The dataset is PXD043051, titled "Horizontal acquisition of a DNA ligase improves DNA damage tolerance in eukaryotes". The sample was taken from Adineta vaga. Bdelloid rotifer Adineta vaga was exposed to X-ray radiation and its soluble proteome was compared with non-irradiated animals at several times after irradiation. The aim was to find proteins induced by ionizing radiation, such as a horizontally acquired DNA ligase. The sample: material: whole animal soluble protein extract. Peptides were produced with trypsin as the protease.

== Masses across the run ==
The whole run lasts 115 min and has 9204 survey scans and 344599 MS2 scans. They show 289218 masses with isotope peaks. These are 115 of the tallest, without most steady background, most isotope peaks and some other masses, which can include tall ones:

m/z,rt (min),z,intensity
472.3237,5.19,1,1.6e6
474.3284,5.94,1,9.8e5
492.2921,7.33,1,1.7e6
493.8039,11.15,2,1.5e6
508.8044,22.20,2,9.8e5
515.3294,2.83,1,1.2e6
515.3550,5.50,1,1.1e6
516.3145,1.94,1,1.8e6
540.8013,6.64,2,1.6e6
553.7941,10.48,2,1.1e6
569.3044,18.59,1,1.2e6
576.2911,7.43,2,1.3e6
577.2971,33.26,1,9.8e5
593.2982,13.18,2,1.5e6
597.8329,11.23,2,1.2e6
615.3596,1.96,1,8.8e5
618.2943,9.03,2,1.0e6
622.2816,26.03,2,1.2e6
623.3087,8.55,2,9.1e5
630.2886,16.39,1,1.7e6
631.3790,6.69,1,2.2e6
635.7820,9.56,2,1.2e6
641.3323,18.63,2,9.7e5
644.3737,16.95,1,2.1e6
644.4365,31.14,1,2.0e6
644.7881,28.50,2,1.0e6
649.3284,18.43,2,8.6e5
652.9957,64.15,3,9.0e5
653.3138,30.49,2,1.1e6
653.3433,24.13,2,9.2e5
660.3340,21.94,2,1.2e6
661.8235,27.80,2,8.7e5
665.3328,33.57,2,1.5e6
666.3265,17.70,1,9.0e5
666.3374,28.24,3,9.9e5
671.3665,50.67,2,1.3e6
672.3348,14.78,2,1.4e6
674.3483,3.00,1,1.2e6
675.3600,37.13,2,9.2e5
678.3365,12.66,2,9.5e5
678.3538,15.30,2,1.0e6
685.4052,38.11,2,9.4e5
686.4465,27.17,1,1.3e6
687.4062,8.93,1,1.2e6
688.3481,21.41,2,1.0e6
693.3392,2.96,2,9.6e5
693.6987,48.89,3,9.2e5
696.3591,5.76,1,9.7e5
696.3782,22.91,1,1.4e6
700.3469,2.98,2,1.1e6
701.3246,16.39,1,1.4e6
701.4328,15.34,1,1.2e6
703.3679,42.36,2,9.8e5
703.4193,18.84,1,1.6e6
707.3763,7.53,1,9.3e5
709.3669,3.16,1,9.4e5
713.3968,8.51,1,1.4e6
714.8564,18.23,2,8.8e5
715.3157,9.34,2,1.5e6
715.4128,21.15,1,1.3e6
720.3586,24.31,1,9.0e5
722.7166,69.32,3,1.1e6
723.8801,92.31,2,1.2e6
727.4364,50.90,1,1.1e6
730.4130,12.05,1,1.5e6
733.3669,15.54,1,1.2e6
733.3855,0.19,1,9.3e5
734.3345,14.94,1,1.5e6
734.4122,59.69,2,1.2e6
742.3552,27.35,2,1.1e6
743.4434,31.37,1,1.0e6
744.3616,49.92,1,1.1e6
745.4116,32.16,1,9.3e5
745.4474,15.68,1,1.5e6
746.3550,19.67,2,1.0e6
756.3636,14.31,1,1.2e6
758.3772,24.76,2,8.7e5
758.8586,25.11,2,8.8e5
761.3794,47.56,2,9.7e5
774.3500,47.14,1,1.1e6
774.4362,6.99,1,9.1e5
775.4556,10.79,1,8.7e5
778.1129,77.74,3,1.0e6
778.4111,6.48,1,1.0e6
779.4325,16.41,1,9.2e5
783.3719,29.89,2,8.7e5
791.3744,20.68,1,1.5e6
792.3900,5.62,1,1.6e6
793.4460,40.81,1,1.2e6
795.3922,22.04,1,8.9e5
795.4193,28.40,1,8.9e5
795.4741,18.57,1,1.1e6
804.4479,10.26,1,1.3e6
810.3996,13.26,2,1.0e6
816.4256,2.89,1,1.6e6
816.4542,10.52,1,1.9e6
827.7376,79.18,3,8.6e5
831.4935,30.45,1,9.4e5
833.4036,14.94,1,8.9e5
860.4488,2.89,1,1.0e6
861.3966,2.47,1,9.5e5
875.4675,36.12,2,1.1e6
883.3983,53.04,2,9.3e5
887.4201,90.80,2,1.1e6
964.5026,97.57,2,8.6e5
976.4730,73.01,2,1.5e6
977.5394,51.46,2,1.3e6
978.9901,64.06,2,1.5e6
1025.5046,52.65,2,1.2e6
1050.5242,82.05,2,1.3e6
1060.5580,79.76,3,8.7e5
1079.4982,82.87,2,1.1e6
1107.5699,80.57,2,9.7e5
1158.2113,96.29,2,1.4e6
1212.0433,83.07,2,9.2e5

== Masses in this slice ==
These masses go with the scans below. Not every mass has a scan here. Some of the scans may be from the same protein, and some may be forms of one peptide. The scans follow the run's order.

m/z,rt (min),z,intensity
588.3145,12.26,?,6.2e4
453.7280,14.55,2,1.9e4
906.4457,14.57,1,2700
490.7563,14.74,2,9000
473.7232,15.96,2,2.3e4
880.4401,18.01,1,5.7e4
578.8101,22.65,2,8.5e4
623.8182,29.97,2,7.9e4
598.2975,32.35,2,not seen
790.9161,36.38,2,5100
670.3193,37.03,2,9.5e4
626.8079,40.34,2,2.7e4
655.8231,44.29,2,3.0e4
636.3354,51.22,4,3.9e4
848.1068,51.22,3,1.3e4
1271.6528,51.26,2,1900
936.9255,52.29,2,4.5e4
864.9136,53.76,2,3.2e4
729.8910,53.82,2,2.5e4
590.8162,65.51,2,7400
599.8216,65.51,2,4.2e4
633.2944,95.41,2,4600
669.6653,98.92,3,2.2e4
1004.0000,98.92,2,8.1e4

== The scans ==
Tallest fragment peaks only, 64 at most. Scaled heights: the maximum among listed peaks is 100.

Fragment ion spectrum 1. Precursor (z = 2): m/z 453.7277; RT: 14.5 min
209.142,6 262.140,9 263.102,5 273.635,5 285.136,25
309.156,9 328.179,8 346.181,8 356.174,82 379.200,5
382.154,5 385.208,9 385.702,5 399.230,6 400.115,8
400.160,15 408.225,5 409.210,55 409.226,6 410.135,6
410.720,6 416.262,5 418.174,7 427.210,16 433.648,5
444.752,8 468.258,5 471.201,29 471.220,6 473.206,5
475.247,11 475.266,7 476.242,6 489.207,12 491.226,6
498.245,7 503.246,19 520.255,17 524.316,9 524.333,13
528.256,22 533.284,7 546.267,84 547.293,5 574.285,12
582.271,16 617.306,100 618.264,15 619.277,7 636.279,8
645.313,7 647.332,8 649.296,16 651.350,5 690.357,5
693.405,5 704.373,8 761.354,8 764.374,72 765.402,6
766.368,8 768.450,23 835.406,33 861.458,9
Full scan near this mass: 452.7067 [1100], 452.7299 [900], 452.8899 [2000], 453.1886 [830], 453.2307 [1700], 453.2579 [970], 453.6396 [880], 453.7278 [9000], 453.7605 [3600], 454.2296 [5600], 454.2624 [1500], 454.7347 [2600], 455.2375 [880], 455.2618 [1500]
Peak annotations: 262.140 is y2 +DK | 409.210 is y3 +F | 546.267 is y4 +H | 273.635 is y4 2+ | 617.306 is y5 +A | 309.156 is y5 2+ | 764.374 is y6 +F | 835.406 is y7 +A | 498.245 is b5 | 645.313 is b6 +F | 528.256 is y4-H2O | 263.102 is int(FD) | 285.136 is int(HF) | 356.174 is int(FAH) | 400.160 is int(HFD) | 427.210 is int(AFAH) | 471.201 is int(AHFD)
Peptide: AAFAHFDK
Conf.: near certain
Could also be: none found
From: Uncharacterized protein (XAT740_LOCUS13639, A0A814HG20, Adineta ricciae)

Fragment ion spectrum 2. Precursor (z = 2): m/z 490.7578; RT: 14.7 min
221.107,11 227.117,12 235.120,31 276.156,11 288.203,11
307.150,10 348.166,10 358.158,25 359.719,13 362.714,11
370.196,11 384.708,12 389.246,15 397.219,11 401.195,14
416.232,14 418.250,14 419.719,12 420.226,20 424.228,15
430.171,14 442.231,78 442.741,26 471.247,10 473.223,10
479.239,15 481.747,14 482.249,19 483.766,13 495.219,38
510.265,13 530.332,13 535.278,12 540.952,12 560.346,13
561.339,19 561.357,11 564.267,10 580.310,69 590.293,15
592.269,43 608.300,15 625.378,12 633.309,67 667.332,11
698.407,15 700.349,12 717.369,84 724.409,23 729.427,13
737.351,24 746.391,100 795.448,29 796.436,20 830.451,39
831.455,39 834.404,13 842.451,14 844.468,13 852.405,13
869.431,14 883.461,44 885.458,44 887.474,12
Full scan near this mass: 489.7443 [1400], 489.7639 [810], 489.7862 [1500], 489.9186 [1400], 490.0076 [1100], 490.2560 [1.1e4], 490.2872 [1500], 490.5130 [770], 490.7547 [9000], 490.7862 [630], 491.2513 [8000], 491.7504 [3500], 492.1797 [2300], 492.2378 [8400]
Peak annotations: 276.156 is y2 +EK | 389.246 is y3 +L | 633.309 is y5 +DE | 746.391 is y6 +I | 883.461 is y7 +H | 442.231 is y7 2+ | 235.120 is b2 +PH | 592.269 is b5 +IDE | 834.404 is b7 +LE | 481.747 is p-H2O 2+ | 482.249 is p-NH3 2+ | 471.247 is int(IDEL) | 495.219 is int(HIDE)
Peptide: PHIDELEK
Conf.: near certain
Could also be: none found
From: Uncharacterized protein (XAT740_LOCUS13639, A0A814HG20, Adineta ricciae)

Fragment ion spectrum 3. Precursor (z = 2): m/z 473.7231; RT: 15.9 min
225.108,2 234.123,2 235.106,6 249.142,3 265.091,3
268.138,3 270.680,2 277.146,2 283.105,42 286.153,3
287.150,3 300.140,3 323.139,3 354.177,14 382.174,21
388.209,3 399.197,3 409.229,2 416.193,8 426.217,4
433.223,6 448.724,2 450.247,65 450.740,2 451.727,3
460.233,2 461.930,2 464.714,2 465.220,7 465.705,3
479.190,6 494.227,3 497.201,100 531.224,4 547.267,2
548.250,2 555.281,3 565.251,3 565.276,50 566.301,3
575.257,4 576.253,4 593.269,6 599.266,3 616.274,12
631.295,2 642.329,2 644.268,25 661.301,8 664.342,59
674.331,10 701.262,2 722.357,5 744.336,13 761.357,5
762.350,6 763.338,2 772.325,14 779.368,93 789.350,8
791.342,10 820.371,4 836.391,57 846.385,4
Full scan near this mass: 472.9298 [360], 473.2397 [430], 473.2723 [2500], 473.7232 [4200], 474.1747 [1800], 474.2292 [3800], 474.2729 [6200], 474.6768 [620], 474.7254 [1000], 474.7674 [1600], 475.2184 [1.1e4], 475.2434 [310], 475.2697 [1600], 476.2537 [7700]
Peak annotations: none
Peptide: no reliable match

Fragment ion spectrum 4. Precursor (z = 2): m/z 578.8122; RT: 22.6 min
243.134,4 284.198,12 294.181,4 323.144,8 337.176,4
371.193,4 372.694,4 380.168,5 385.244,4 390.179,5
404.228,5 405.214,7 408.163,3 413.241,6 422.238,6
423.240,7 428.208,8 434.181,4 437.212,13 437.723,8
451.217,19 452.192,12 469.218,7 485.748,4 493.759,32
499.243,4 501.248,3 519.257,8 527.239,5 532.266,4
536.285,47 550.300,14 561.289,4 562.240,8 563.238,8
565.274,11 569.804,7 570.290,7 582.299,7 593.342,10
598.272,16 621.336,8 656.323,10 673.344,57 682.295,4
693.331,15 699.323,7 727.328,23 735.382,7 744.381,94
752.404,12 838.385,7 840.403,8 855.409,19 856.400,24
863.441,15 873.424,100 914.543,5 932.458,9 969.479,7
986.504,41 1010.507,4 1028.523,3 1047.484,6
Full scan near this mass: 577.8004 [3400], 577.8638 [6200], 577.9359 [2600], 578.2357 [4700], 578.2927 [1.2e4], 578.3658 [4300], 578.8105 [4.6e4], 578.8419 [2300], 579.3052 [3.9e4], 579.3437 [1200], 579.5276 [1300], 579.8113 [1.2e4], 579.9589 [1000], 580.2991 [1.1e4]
Peak annotations: 294.181 is y2 +FK | 422.238 is y3 +Q | 536.285 is y4 +N | 673.344 is y5 +H | 337.176 is y5 2+ | 744.381 is y6 +A | 372.694 is y6 2+ | 873.424 is y7 +E | 437.212 is y7 2+ | 986.504 is y8 +I | 493.759 is y8 2+ | 550.300 is y9 2+ +L | 284.198 is b3 +GLI | 413.241 is b4 +E | 621.336 is b6 +AH | 735.382 is b7 +N | 863.441 is b8 +Q | 1010.507 is b9 +F | 404.228 is y3-H2O | 405.214 is y3-NH3 | 519.257 is y4-NH3 | 656.323 is y5-NH3 | 855.409 is y7-H2O | 856.400 is y7-NH3 | 428.208 is y7-H2O 2+ | 969.479 is y8-NH3 | 385.244 is a4 | 593.342 is a6 | 569.804 is p-H2O 2+ | 570.290 is p-NH3 2+ | 243.134 is int(IE) | 380.168 is int(HNQ) | 390.179 is int(NQF) | 452.192 is int(EAHN) | 527.239 is int(HNQF)
Peptide: GLIEAHNQFK
Conf.: near certain
Could also be: none found
From: Uncharacterized protein (XAT740_LOCUS13639, A0A814HG20, Adineta ricciae)

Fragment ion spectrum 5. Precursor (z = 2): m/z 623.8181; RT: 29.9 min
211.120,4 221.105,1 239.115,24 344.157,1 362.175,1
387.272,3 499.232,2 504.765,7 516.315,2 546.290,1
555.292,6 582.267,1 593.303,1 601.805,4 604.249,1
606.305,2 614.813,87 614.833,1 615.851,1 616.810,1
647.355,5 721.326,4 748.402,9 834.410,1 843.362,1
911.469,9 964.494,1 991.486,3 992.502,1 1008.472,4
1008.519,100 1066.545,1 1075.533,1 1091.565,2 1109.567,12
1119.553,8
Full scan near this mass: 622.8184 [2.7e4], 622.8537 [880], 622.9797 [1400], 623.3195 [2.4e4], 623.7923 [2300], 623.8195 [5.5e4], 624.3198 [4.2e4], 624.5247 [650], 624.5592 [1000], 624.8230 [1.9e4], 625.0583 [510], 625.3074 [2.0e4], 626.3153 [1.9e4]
Peak annotations: 387.272 is y3 +VIR | 516.315 is y4 +E | 647.355 is y5 +M | 748.402 is y6 +T | 911.469 is y7 +Y | 1008.519 is y8 +P | 504.765 is y8 2+ | 1109.567 is y9 +T | 555.292 is y9 2+ | 239.115 is b2 +HT | 499.232 is b4 +PY | 991.486 is y8-NH3 | 1091.565 is y9-H2O | 221.105 is b2-H2O | 582.267 is b5-H2O | 211.120 is a2 | 614.813 is p-H2O 2+ | 362.175 is int(TPY) | 721.326 is int(PYTMEV)
Peptide: HTPYTMEVIR
Conf.: near certain
Could also be: none found
From: Uncharacterized protein (XAT740_LOCUS13639, A0A814HG20, Adineta ricciae)

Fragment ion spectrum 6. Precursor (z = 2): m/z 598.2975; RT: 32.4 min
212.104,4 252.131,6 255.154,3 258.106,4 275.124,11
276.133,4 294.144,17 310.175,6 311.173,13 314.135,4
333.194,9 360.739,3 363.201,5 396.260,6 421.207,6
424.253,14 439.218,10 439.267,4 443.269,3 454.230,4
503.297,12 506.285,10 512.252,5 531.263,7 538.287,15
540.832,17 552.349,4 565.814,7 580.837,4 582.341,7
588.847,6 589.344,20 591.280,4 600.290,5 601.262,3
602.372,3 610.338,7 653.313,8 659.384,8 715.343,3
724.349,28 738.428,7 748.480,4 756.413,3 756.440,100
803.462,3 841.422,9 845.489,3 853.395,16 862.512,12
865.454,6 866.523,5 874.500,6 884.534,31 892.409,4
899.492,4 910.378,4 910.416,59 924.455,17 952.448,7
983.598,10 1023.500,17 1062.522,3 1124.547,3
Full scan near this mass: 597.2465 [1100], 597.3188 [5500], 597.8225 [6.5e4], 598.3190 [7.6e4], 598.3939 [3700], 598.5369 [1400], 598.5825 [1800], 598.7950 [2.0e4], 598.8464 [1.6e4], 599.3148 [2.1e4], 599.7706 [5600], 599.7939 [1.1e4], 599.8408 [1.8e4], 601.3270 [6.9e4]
Peak annotations: 310.175 is y2 +YK | 439.218 is y3 +E | 538.287 is y4 +V | 653.313 is y5 +D | 724.349 is y6 +A | 853.395 is y7 +E | 910.416 is y8 +G | 1023.500 is y9 +L | 512.252 is y9 2+ | 1124.547 is y10 +T | 421.207 is y3-H2O | 892.409 is y8-H2O | 454.230 is b5-H2O
Peptide: ATLGEADVEYK
Conf.: near certain
Could also be: none found
From: Uncharacterized protein (XAT740_LOCUS13639, A0A814HG20, Adineta ricciae)

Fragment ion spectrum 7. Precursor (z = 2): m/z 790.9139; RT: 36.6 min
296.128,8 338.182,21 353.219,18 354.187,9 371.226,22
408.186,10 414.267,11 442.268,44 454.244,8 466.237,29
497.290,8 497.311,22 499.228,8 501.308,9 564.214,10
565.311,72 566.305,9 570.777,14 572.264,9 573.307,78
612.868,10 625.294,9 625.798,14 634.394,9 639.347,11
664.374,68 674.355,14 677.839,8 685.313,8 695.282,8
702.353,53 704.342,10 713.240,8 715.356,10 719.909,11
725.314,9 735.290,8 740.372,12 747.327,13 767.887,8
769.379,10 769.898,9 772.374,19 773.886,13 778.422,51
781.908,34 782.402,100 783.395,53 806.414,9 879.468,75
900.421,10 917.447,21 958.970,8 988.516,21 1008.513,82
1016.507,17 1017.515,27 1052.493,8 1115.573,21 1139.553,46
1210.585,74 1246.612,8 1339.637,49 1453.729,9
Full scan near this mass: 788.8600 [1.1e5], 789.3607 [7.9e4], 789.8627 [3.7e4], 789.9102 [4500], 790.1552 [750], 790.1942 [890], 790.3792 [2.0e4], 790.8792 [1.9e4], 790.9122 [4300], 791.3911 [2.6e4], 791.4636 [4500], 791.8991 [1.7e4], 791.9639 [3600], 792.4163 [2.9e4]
Peak annotations: 338.182 is y2 +YR | 466.237 is y3 +Q | 565.311 is y4 +V | 664.374 is y5 +V | 778.422 is y6 +N | 879.468 is y7 +T | 1008.513 is y8 +E | 1139.553 is y9 +M | 1210.585 is y10 +A | 1339.637 is y11 +E | 371.226 is b3 +KLE | 442.268 is b4 +A | 573.307 is b5 +M | 702.353 is b6 +E | 917.447 is b8 +TN | 1016.507 is b9 +V | 1115.573 is b10 +V | 353.219 is b3-H2O | 685.313 is b6-NH3 | 900.421 is b8-NH3 | 674.355 is a6 | 988.516 is a9 | 781.908 is p-H2O 2+ | 782.402 is p-NH3 2+
Peptide: KLEAMETNVVQYR
Conf.: near certain
Could also be: none found
From: Uncharacterized protein (XAT740_LOCUS13639, A0A814HG20, Adineta ricciae)

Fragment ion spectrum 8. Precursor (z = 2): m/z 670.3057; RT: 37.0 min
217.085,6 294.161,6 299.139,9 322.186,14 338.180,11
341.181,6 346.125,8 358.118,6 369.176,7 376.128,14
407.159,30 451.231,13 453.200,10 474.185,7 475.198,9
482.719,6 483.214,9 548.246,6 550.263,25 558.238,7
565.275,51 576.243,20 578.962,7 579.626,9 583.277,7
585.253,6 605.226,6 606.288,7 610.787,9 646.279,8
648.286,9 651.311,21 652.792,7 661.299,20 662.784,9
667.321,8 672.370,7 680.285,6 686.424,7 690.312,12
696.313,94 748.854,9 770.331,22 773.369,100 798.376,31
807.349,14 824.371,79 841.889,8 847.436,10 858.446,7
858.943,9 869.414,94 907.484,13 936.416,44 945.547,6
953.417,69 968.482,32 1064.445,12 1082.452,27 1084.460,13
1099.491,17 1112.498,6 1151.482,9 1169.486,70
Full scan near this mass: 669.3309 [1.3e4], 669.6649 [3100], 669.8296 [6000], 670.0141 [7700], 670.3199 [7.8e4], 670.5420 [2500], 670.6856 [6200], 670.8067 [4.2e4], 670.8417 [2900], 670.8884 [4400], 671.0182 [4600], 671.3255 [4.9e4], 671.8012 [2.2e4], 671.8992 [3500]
Peak annotations: 322.186 is y2 +FR | 451.231 is y3 +E | 565.275 is y4 +N | 696.313 is y5 +M | 824.371 is y6 +Q | 953.417 is y7 +E | 1082.452 is y8 +E | 1169.486 is y9 +S | 585.253 is y9 2+ | 548.246 is y4-NH3 | 807.349 is y6-NH3 | 1064.445 is y8-H2O | 1151.482 is y9-H2O | 576.243 is y9-H2O 2+ | 369.176 is b4-H2O | 661.299 is p-H2O 2+ | 346.125 is int(SEE) | 474.185 is int(SEEQ)
Peptide: GISEEQMNEFR
Conf.: near certain
Could also be: none found
From: Uncharacterized protein (XAT740_LOCUS13639, A0A814HG20, Adineta ricciae)

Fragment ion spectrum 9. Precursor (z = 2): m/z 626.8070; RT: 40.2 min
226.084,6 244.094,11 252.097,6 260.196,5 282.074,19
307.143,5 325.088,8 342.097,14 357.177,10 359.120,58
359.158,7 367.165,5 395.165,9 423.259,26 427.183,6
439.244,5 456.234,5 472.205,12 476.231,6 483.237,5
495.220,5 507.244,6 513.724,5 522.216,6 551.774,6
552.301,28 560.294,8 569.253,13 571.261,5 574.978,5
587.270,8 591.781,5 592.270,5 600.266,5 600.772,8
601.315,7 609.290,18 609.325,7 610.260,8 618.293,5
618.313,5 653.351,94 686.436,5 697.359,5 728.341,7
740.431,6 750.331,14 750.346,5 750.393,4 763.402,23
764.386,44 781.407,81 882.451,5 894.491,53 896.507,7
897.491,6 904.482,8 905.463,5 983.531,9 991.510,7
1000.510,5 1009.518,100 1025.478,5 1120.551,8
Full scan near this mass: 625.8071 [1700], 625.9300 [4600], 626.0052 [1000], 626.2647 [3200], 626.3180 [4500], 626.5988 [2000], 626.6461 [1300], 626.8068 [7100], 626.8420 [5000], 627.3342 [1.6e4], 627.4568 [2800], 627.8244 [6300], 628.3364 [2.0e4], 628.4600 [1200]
Peak annotations: 260.196 is y2 +LK | 423.259 is y3 +Y | 552.301 is y4 +E | 653.351 is y5 +T | 781.407 is y6 +Q | 894.491 is y7 +L | 1009.518 is y8 +D | 244.094 is b2 +DQ | 359.120 is b3 +D | 472.205 is b4 +L | 600.266 is b5 +Q | 763.402 is y6-H2O | 764.386 is y6-NH3 | 439.244 is y7-NH3 2+ | 991.510 is y8-H2O | 1120.551 is y9-NH3 | 560.294 is y9-H2O 2+ | 226.084 is b2-H2O | 342.097 is b3-NH3 | 618.293 is p-NH3 2+ | 357.177 is int(QDL) | 359.158 is int(QTE) | 507.244 is int(TEYL) | 522.216 is int(QTEY)
Peptide: DQDLQTEYLK
Conf.: near certain
Could also be: none found
From: Uncharacterized protein (XAT740_LOCUS13639, A0A814HG20, Adineta ricciae)

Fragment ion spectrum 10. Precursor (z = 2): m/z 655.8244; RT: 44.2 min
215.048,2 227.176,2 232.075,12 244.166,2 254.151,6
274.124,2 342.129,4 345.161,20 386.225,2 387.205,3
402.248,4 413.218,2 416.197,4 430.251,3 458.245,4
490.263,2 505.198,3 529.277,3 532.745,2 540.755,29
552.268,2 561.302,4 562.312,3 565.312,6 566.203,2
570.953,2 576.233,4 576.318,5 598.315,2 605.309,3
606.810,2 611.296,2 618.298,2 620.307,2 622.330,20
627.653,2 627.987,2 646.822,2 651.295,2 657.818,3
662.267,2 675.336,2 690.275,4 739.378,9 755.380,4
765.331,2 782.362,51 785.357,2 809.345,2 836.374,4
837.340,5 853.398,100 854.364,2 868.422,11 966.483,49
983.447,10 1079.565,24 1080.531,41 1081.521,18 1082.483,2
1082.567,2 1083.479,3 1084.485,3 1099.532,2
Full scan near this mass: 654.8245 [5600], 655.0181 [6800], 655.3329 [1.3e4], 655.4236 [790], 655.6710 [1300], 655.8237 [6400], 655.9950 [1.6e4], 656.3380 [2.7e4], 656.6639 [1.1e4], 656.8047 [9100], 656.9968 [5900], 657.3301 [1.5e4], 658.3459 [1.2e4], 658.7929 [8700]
Peak annotations: 402.248 is y3 +NIR | 565.312 is y4 +Y | 622.330 is y5 +G | 782.362 is y6 +C(cam) | 853.398 is y7 +A | 966.483 is y8 +I | 1079.565 is y9 +L | 620.307 is y10 2+ +C(cam) | 232.075 is b2 +AC(cam) | 345.161 is b3 +L | 458.245 is b4 +I | 529.277 is b5 +A | 605.309 is y5-NH3 | 765.331 is y6-NH3 | 836.374 is y7-NH3 | 430.251 is a4 | 646.822 is p-H2O 2+ | 227.176 is int(LI) | 274.124 is int(C(cam)L) | 387.205 is int(C(cam)LI)
Peptide: AC(cam)LIAC(cam)GYNIR
Conf.: near certain
Could also be: none found
From: Uncharacterized protein (XAT740_LOCUS13639, A0A814HG20, Adineta ricciae)
Likely also present: SGLSC(cam)LHIAAAMGHADTVR, 3+, precursor 656.33. Ions: 490.263 is y4 | 561.302 is y5 | 755.380 is y7 | 1099.532 is y11

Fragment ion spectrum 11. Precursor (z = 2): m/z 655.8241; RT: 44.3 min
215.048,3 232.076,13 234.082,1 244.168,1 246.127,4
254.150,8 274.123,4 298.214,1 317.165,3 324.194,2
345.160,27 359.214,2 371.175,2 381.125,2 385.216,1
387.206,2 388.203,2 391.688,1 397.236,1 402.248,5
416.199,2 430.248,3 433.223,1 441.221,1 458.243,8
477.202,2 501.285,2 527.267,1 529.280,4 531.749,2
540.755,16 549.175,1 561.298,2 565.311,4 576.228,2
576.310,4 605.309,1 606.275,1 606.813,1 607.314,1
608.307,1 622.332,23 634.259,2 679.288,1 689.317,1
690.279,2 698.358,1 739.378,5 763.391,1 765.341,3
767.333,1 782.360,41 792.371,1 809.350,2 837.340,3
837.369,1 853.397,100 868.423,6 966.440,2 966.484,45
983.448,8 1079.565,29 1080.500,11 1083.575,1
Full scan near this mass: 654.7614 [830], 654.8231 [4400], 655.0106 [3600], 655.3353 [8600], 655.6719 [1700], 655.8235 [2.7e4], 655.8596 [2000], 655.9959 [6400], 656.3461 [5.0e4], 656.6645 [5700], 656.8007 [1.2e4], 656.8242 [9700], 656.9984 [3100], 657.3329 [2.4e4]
Same precursor as scan 10 and at about the same time. Shared peaks include that scan's b5, y3, y4, y5, y6, y7, y8 and y9.
Peak annotations: 402.248 is y3 +NIR | 565.311 is y4 +Y | 622.332 is y5 +G | 782.360 is y6 +C(cam) | 391.688 is y6 2+ | 853.397 is y7 +A | 966.484 is y8 +I | 1079.565 is y9 +L | 232.076 is b2 +AC(cam) | 345.160 is b3 +L | 458.243 is b4 +I | 529.280 is b5 +A | 689.317 is b6 +C(cam) | 385.216 is y3-NH3 | 605.309 is y5-NH3 | 765.341 is y6-NH3 | 317.165 is a3 | 430.248 is a4 | 501.285 is a5 | 246.127 is int(C(cam)L-CO) | 274.123 is int(C(cam)L) | 298.214 is int(LIA) | 381.125 is int(C(cam)GY) | 387.206 is int(C(cam)LI)
Peptide: AC(cam)LIAC(cam)GYNIR
Conf.: near certain
Could also be: none found
From: Uncharacterized protein (XAT740_LOCUS13639, A0A814HG20, Adineta ricciae)

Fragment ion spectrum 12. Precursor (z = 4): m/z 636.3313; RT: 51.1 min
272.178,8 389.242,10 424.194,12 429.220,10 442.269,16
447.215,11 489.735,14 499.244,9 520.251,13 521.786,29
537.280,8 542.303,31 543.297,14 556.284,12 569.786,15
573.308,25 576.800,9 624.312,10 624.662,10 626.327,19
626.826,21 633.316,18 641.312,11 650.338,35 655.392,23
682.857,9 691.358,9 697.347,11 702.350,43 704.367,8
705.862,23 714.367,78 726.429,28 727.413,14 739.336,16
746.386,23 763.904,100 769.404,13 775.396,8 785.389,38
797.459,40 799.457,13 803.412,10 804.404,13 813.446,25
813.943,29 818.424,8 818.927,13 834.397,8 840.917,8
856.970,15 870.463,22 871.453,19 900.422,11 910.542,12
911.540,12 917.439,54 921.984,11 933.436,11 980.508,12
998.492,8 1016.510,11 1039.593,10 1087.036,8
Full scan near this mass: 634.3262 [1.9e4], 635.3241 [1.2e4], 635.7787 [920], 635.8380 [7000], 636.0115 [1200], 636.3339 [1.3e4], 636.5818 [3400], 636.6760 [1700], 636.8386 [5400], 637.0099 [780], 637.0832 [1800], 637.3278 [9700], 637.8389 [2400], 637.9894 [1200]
Compared with scan 7, this peptide measures about 961.48 Da heavier. The peaks in common include that scan's b4, b5, b6, b8 and b9.
Peak annotations: 389.242 is y3 +LEK | 633.316 is y5 +DE | 746.386 is y6 +I | 980.508 is y8 +PH | 650.338 is y10 2+ +YR | 714.367 is y11 2+ +Q | 763.904 is y12 2+ +V | 813.446 is y13 2+ +V | 870.463 is y14 2+ +N | 442.269 is b4 | 573.308 is b5 +M | 702.350 is b6 +E | 803.412 is b7 +T | 917.439 is b8 +N | 1016.510 is b9 +V | 705.862 is y11-NH3 2+ | 556.284 is b5-NH3 | 785.389 is b7-H2O | 900.422 is b8-NH3 | 998.492 is b9-H2O | 813.943 is y13 2+ 13C
Peptide: KLEAMETNVVQYRPHIDELEK
Conf.: near certain
Could also be: none found
From: Uncharacterized protein (XAT740_LOCUS13639, A0A814HG20, Adineta ricciae)

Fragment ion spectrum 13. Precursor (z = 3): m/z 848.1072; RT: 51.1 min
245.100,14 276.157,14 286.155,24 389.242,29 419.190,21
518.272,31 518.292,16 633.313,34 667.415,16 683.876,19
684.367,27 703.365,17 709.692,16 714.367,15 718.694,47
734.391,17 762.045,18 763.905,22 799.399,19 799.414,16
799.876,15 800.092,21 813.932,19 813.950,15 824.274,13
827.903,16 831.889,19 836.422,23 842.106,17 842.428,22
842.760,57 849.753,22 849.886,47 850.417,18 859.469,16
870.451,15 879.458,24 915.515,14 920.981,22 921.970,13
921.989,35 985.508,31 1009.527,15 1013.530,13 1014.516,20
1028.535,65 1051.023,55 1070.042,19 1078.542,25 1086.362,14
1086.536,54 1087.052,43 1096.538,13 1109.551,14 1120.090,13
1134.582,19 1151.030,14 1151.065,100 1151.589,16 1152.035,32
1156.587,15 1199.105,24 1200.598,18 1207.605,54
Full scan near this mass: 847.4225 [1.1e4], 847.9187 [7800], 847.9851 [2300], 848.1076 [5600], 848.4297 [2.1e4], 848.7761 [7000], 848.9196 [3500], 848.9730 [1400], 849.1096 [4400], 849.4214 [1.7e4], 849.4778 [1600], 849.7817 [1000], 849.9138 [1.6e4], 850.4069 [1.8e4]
Same neutral mass as scan 12, in a different charge state and at about the same time. The peaks in common include that scan's y3, y5, y11 2+, y12 2+ and y14 2+.
Peak annotations: 276.157 is y2 +EK | 389.242 is y3 +L | 518.292 is y4 +E | 633.313 is y5 +D | 714.367 is y11 2+ | 763.905 is y12 2+ +V | 870.451 is y14 2+ +NV | 920.981 is y15 2+ +T | 985.508 is y16 2+ +E | 1051.023 is y17 2+ +M | 1086.536 is y18 2+ +A | 1151.065 is y19 2+ +E | 1207.605 is y20 2+ +L | 1199.105 is y20-NH3 2+ | 842.106 is p-H2O 3+ | 842.428 is p-NH3 3+ | 842.760 is p-NH3 3+ 13C
Peptide: KLEAMETNVVQYRPHIDELEK
Conf.: near certain
Could also be: none found
From: Uncharacterized protein (XAT740_LOCUS13639, A0A814HG20, Adineta ricciae)

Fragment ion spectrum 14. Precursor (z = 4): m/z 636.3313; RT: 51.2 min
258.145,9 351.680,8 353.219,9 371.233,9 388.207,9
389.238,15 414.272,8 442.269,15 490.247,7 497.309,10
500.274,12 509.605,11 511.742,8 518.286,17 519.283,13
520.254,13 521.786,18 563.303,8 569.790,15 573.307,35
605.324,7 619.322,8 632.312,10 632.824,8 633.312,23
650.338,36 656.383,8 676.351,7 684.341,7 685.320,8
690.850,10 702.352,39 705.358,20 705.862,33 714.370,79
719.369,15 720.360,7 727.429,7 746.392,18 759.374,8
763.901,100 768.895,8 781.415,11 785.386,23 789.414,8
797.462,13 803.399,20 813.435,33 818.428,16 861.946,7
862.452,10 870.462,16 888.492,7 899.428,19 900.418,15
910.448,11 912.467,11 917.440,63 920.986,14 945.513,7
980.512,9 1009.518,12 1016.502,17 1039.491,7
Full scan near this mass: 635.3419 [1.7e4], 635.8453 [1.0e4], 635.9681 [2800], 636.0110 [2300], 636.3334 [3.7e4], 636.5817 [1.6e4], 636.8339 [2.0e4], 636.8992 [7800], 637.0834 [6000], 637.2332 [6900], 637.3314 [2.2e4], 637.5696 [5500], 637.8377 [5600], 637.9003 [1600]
The same precursor as scan 12 and at about the same time. Recurring here: that scan's y5, y6, y8, y10 2+, y11 2+, y12 2+, y13 2+ and y14 2+.
Peak annotations: 389.238 is y3 +LEK | 518.286 is y4 +E | 633.312 is y5 +D | 746.392 is y6 +I | 980.512 is y8 +PH | 650.338 is y10 2+ +YR | 714.370 is y11 2+ +Q | 763.901 is y12 2+ +V | 509.605 is y12 3+ | 813.435 is y13 2+ +V | 870.462 is y14 2+ +N | 920.986 is y15 2+ +T | 371.233 is b3 +KLE | 442.269 is b4 +A | 573.307 is b5 +M | 702.352 is b6 +E | 351.680 is b6 2+ | 803.399 is b7 +T | 917.440 is b8 +N | 1016.502 is b9 +V | 258.145 is y2-H2O | 500.274 is y4-H2O | 705.358 is y11-H2O 2+ | 705.862 is y11-NH3 2+ | 861.946 is y14-NH3 2+ | 912.467 is y15-NH3 2+ | 353.219 is b3-H2O | 684.341 is b6-H2O | 685.320 is b6-NH3 | 785.386 is b7-H2O | 899.428 is b8-H2O | 900.418 is b8-NH3 | 414.272 is a4 | 862.452 is y14-NH3 2+ 13C
Peptide: KLEAMETNVVQYRPHIDELEK
Conf.: near certain
Could also be: none found
From: Uncharacterized protein (XAT740_LOCUS13639, A0A814HG20, Adineta ricciae)

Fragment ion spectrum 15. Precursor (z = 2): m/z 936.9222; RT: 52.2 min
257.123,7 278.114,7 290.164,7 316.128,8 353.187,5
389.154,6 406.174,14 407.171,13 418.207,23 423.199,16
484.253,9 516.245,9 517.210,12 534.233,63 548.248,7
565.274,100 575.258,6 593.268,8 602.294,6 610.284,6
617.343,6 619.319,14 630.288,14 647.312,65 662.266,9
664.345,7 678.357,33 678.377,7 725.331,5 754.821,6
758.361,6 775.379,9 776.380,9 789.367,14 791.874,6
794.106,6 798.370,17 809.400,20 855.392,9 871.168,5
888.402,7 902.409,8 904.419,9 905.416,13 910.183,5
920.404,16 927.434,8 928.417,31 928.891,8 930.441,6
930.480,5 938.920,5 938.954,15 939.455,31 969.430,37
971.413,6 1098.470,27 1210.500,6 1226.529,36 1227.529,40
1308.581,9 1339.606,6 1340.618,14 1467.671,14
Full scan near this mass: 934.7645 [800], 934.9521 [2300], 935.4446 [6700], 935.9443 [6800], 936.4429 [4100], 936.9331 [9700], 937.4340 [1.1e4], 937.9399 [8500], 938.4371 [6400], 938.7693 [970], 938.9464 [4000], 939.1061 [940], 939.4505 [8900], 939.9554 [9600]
Peak annotations: 418.207 is y3 +ENR | 565.274 is y4 +F | 678.357 is y5 +I | 809.400 is y6 +M | 969.430 is y7 +C(cam) | 1098.470 is y8 +E | 1226.529 is y9 +Q | 1339.606 is y10 +I | 1467.671 is y11 +Q | 798.370 is y12 2+ +Q | 855.392 is y13 2+ +N | 278.114 is b2 +YN | 406.174 is b3 +Q | 534.233 is b4 +Q | 647.312 is b5 +I | 775.379 is b6 +Q | 904.419 is b7 +E | 1308.581 is b10 +C(cam)MI | 548.248 is y4-NH3 | 725.331 is y11-H2O 2+ | 789.367 is y12-H2O 2+ | 517.210 is b4-NH3 | 630.288 is b5-NH3 | 619.319 is a5 | 928.417 is p-NH3 2+ | 257.123 is int(QQ) | 484.253 is int(NQQI) | 776.380 is b6 13C | 1227.529 is y9 13C
Peptide: YNQQIQEC(cam)MIFENR
Conf.: near certain
Could also be: none found
From: Uncharacterized protein (XAT740_LOCUS13639, A0A814HG20, Adineta ricciae)

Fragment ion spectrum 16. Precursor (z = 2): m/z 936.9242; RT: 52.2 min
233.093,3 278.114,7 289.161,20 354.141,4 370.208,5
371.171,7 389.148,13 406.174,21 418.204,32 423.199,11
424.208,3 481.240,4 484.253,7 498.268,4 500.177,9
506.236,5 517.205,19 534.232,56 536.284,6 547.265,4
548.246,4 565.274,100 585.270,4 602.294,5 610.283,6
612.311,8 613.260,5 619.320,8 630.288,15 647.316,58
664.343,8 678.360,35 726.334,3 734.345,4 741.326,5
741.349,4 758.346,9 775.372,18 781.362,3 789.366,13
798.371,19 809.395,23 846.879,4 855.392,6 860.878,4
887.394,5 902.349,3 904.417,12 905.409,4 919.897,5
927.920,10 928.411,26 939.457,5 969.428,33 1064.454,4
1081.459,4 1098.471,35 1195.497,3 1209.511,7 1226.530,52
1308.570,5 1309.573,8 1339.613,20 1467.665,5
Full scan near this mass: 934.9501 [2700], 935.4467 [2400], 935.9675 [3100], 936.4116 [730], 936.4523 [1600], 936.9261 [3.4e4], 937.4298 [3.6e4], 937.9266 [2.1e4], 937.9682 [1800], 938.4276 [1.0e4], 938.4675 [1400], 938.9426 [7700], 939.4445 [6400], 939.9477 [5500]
The same precursor as scan 15 and at about the same time. Recurring here: that scan's y6, y7, y8, y9, y10, y11, y12 2+ and y13 2+.
Peak annotations: 289.161 is y2 +NR | 418.204 is y3 +E | 565.274 is y4 +F | 678.360 is y5 +I | 809.395 is y6 +M | 969.428 is y7 +C(cam) | 1098.471 is y8 +E | 1226.530 is y9 +Q | 1339.613 is y10 +I | 1467.665 is y11 +Q | 734.345 is y11 2+ | 798.371 is y12 2+ +Q | 855.392 is y13 2+ +N | 278.114 is b2 +YN | 406.174 is b3 +Q | 534.232 is b4 +Q | 647.316 is b5 +I | 775.372 is b6 +Q | 904.417 is b7 +E | 1064.454 is b8 +C(cam) | 1195.497 is b9 +M | 1308.570 is b10 +I | 547.265 is y4-H2O | 548.246 is y4-NH3 | 1209.511 is y9-NH3 | 789.366 is y12-H2O 2+ | 846.879 is y13-NH3 2+ | 389.148 is b3-NH3 | 517.205 is b4-NH3 | 630.288 is b5-NH3 | 758.346 is b6-NH3 | 887.394 is b7-NH3 | 506.236 is a4 | 619.320 is a5 | 927.920 is p-H2O 2+ | 928.411 is p-NH3 2+ | 370.208 is int(QQI) | 484.253 is int(NQQI) | 498.268 is int(QQIQ)
Peptide: YNQQIQEC(cam)MIFENR
Conf.: near certain
Could also be: none found
From: Uncharacterized protein (XAT740_LOCUS13639, A0A814HG20, Adineta ricciae)

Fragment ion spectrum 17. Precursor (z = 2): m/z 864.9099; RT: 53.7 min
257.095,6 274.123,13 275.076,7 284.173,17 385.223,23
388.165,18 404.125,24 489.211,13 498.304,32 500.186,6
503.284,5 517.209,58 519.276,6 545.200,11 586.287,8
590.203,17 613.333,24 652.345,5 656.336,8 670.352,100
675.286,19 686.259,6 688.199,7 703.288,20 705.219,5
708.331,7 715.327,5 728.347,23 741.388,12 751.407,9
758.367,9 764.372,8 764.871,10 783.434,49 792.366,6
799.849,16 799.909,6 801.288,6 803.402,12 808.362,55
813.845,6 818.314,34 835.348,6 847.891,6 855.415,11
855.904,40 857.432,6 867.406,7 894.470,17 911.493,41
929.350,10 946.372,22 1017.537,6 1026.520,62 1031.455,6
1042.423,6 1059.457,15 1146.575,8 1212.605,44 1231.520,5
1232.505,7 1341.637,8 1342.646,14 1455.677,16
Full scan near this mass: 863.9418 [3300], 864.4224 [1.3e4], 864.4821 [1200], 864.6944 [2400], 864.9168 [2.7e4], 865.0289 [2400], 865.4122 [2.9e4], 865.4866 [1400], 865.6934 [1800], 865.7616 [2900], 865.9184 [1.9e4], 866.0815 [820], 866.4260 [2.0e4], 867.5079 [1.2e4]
Peak annotations: 284.173 is y2 +HK | 385.223 is y3 +T | 498.304 is y4 +L | 613.333 is y5 +D | 670.352 is y6 +G | 783.434 is y7 +L | 911.493 is y8 +Q | 1026.520 is y9 +D | 1212.605 is y10 +W | 1341.637 is y11 +E | 1455.677 is y12 +N | 728.347 is y12 2+ | 808.362 is y13 2+ +C(cam) | 274.123 is b2 +IC(cam) | 388.165 is b3 +N | 517.209 is b4 +E | 703.288 is b5 +W | 818.314 is b6 +D | 946.372 is b7 +Q | 1059.457 is b8 +L | 1231.520 is b10 +GD | 652.345 is y6-H2O | 894.470 is y8-NH3 | 799.849 is y13-NH3 2+ | 500.186 is b4-NH3 | 686.259 is b5-NH3 | 801.288 is b6-NH3 | 929.350 is b7-NH3 | 1042.423 is b8-NH3 | 489.211 is a4 | 1031.455 is a8 | 855.904 is p-H2O 2+ | 404.125 is int(C(cam)NE) | 545.200 is int(NEWD) | 590.203 is int(C(cam)NEW)
Peptide: IC(cam)NEWDQLGDLTHK
Conf.: near certain
Could also be: none found
From: Uncharacterized protein (XAT740_LOCUS13639, A0A814HG20, Adineta ricciae)

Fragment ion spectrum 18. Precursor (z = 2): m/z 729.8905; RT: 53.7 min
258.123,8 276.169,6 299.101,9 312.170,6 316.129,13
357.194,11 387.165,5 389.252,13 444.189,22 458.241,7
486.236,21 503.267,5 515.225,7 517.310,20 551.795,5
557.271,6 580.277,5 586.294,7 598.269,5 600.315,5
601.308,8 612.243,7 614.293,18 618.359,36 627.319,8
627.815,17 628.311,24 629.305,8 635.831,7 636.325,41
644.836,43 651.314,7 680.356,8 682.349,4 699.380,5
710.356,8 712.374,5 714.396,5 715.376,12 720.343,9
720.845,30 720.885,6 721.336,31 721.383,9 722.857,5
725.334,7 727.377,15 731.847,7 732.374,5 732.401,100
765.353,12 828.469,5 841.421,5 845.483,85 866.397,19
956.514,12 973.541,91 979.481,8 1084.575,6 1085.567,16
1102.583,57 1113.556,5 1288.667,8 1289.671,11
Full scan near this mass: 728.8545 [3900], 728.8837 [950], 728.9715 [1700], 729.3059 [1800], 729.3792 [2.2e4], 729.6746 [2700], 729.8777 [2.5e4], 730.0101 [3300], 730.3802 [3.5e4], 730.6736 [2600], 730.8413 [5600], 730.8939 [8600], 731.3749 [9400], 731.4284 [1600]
Peak annotations: 276.169 is y2 +TR | 389.252 is y3 +L | 517.310 is y4 +Q | 618.359 is y5 +T | 732.401 is y6 +N | 845.483 is y7 +L | 973.541 is y8 +Q | 1102.583 is y9 +E | 551.795 is y9 2+ | 1288.667 is y10 +W | 644.836 is y10 2+ | 680.356 is y11 2+ +A | 357.194 is b3 +VAW | 486.236 is b4 +E | 614.293 is b5 +Q | 727.377 is b6 +L | 841.421 is b7 +N | 714.396 is y6-H2O | 715.376 is y6-NH3 | 828.469 is y7-NH3 | 956.514 is y8-NH3 | 1084.575 is y9-H2O | 1085.567 is y9-NH3 | 635.831 is y10-H2O 2+ | 636.325 is y10-NH3 2+ | 710.356 is b6-NH3 | 458.241 is a4 | 699.380 is a6 | 720.885 is p-H2O 2+ | 721.383 is p-NH3 2+ | 258.123 is int(AW) | 316.129 is int(WE) | 387.165 is int(AWE) | 444.189 is int(WEQ) | 515.225 is int(AWEQ) | 557.271 is int(WEQL) | 1289.671 is y10 13C
Peptide: VAWEQLNTQLTR
Conf.: near certain
Could also be: none found
From: Uncharacterized protein (XAT740_LOCUS13639, A0A814HG20, Adineta ricciae)

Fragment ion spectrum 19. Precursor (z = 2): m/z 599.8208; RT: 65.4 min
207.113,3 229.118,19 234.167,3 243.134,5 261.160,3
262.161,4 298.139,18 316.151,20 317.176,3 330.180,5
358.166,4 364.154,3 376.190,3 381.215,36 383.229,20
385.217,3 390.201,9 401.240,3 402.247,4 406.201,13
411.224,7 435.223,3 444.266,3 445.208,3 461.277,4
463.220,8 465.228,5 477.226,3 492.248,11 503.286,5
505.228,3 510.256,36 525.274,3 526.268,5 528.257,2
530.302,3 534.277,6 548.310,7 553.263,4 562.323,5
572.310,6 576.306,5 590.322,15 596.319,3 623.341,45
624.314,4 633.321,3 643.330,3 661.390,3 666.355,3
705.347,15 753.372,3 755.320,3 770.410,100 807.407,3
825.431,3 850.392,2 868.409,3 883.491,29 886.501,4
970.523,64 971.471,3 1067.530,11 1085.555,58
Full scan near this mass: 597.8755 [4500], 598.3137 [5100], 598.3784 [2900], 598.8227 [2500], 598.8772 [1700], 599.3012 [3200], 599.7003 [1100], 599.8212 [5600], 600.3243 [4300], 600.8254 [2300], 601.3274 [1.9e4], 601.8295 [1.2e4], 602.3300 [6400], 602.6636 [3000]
Peak annotations: 381.215 is y3 +YAK | 510.256 is y4 +E | 623.341 is y5 +L | 770.410 is y6 +F | 883.491 is y7 +L | 970.523 is y8 +S | 1085.555 is y9 +D | 229.118 is b2 +ID | 316.151 is b3 +S | 576.306 is b5 +LF | 492.248 is y4-H2O | 1067.530 is y9-H2O | 534.277 is y9-H2O 2+ | 298.139 is b3-H2O | 411.224 is b4-H2O | 548.310 is a5 | 243.134 is int(LE) | 261.160 is int(LF) | 364.154 is int(EYA) | 390.201 is int(FLE) | 406.201 is int(LEY) | 461.277 is int(SLFL) | 463.220 is int(DSLF) | 503.286 is int(LFLE) | 553.263 is int(FLEY)
Peptide: IDSLFLEYAK
Conf.: near certain
Could also be: none found
From: Uncharacterized protein (XAT740_LOCUS13639, A0A814HG20, Adineta ricciae)

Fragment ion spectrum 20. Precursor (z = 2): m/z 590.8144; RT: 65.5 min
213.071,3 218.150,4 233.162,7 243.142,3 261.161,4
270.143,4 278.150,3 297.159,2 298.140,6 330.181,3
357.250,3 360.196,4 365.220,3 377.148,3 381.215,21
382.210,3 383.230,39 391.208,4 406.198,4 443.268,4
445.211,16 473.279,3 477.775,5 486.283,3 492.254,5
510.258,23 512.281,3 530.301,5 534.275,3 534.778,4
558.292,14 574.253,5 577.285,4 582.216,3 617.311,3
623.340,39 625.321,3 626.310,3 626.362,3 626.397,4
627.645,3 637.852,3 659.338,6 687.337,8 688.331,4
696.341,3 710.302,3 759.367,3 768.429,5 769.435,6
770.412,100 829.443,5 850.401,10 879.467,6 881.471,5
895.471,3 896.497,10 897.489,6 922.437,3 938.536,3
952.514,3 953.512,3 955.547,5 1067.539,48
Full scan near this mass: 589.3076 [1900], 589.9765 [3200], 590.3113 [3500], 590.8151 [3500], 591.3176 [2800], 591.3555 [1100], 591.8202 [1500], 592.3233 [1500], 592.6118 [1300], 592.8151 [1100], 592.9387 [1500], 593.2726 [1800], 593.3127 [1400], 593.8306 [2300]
Against scan 19, this peptide measures about 18.01 Da lighter. Shared peaks include scan 19's y3, y4, y5 and y6. Moved by the same mass: scan 19's b3 to 298.140, b5 to 558.292, y8 to 952.514, y9 to 1067.539.
Peak annotations: 218.150 is y2 +AK | 381.215 is y3 +Y | 510.258 is y4 +E | 623.340 is y5 +L | 770.412 is y6 +F | 952.514 is y8 +S(-h2o)L | 1067.539 is y9 +D | 534.275 is y9 2+ | 298.140 is b3 +IDS(-h2o) | 558.292 is b5 +LF | 270.143 is a3 | 530.301 is a5 | 261.161 is int(LF) | 330.181 is int(S(-h2o)LF) | 406.198 is int(LEY) | 443.268 is int(S(-h2o)LFL) | 445.211 is int(DS(-h2o)LF) | 534.778 is y9 2+ 13C | 953.512 is y8 13C
Peptide: IDS(-h2o)LFLEYAK
Conf.: toss-up
Could also be: ID(-h2o)SLFLEYAK (long shot)
The fragments leave the site open.
From: Uncharacterized protein (XAT740_LOCUS13639, A0A814HG20, Adineta ricciae)

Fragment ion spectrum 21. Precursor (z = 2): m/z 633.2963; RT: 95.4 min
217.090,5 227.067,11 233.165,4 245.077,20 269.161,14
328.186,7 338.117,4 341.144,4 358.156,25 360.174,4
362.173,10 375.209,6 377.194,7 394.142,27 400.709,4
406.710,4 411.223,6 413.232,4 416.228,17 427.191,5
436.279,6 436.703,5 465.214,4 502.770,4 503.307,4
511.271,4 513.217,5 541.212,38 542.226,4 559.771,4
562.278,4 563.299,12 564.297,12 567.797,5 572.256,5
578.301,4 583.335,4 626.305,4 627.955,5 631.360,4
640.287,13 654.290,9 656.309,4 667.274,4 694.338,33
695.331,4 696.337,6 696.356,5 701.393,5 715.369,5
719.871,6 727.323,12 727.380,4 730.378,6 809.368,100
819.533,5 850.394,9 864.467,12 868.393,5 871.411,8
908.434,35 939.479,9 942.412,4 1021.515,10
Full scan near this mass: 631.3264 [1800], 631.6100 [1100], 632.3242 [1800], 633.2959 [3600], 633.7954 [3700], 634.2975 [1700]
Peak annotations: 269.161 is y2 +IH | 416.228 is y3 +F | 563.299 is y4 +F | 694.338 is y5 +M | 809.368 is y6 +D | 908.434 is y7 +V | 1021.515 is y8 +L | 245.077 is b2 +ED | 358.156 is b3 +L | 572.256 is b5 +VD | 559.771 is y9-H2O 2+ | 227.067 is b2-H2O | 328.186 is int(DLV) | 394.142 is int(DMF) | 541.212 is int(DMFF)
Peptide: EDLVDMFFIH
Conf.: near certain
Could also be: none found
From: Uncharacterized protein (XAT740_LOCUS13639, A0A814HG20, Adineta ricciae)

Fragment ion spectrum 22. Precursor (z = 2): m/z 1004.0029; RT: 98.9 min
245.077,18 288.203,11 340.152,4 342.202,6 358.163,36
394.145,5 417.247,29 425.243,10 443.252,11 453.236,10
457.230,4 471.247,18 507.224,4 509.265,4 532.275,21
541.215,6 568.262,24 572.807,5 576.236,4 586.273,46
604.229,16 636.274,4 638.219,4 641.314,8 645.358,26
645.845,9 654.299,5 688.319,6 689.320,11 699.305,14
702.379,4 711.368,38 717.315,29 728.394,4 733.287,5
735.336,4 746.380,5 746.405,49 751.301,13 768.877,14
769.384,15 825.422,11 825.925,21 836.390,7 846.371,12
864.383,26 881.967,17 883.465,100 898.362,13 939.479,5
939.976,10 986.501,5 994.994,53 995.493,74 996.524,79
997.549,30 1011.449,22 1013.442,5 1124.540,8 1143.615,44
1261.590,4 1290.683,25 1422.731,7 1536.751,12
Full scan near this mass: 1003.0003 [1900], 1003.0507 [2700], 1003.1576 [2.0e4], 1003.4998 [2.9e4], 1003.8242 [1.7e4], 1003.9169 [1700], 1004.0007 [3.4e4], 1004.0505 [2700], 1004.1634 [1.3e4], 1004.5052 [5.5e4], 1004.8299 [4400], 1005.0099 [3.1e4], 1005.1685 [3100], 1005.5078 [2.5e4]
Peak annotations: none
Peptide: unassigned

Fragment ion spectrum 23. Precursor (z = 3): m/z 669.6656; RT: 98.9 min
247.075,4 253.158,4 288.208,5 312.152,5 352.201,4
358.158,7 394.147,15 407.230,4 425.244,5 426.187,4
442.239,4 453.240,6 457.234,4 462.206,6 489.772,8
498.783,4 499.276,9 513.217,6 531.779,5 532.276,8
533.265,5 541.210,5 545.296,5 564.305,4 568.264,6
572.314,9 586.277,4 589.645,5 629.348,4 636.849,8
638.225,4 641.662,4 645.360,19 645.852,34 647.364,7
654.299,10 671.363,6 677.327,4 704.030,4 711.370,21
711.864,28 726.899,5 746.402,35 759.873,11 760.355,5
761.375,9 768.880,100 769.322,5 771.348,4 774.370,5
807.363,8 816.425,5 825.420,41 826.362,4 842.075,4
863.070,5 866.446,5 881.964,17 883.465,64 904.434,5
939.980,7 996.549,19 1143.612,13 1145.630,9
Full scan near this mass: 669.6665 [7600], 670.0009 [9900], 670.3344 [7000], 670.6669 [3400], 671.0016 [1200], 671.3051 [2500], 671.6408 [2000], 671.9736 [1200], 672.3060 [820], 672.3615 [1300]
Peak annotations: none
Peptide: unidentified

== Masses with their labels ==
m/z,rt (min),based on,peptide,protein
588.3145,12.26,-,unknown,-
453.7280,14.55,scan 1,AAFAHFDK,Uncharacterized protein (A0A814HG20)
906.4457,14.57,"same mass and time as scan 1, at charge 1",AAFAHFDK,Uncharacterized protein (A0A814HG20)
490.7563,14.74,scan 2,PHIDELEK,Uncharacterized protein (A0A814HG20)
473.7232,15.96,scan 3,unknown,-
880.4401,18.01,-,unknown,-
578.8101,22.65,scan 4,GLIEAHNQFK,Uncharacterized protein (A0A814HG20)
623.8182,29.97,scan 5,HTPYTMEVIR,Uncharacterized protein (A0A814HG20)
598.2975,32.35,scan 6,ATLGEADVEYK,Uncharacterized protein (A0A814HG20)
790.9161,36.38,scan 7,KLEAMETNVVQYR,Uncharacterized protein (A0A814HG20)
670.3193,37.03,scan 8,GISEEQMNEFR,Uncharacterized protein (A0A814HG20)
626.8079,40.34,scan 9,DQDLQTEYLK,Uncharacterized protein (A0A814HG20)
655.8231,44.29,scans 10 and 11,AC(cam)LIAC(cam)GYNIR,Uncharacterized protein (A0A814HG20)
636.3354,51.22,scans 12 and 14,KLEAMETNVVQYRPHIDELEK,Uncharacterized protein (A0A814HG20)
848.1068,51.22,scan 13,KLEAMETNVVQYRPHIDELEK,Uncharacterized protein (A0A814HG20)
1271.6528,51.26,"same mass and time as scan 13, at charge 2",KLEAMETNVVQYRPHIDELEK,Uncharacterized protein (A0A814HG20)
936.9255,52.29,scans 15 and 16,YNQQIQEC(cam)MIFENR,Uncharacterized protein (A0A814HG20)
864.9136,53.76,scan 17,IC(cam)NEWDQLGDLTHK,Uncharacterized protein (A0A814HG20)
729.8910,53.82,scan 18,VAWEQLNTQLTR,Uncharacterized protein (A0A814HG20)
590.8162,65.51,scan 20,IDS(-h2o)LFLEYAK (site uncertain),Uncharacterized protein (A0A814HG20)
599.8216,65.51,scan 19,IDSLFLEYAK,Uncharacterized protein (A0A814HG20)
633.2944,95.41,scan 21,EDLVDMFFIH,Uncharacterized protein (A0A814HG20)
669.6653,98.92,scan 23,unknown,-
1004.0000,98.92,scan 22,unknown,-

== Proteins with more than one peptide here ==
- Scans 1, 2, 4, 5, 6, 7, 8, 9, 10, 11, 12, 13, 14, 15, 16, 17, 18, 19, 20 and 21: 15 peptides of Uncharacterized protein (XAT740_LOCUS13639, A0A814HG20, Adineta ricciae). These scans cover residues 506-519, 534-543, 557-566, 573-593, 641-650, 696-752, 768-786 and 799-809 of its 918 residues.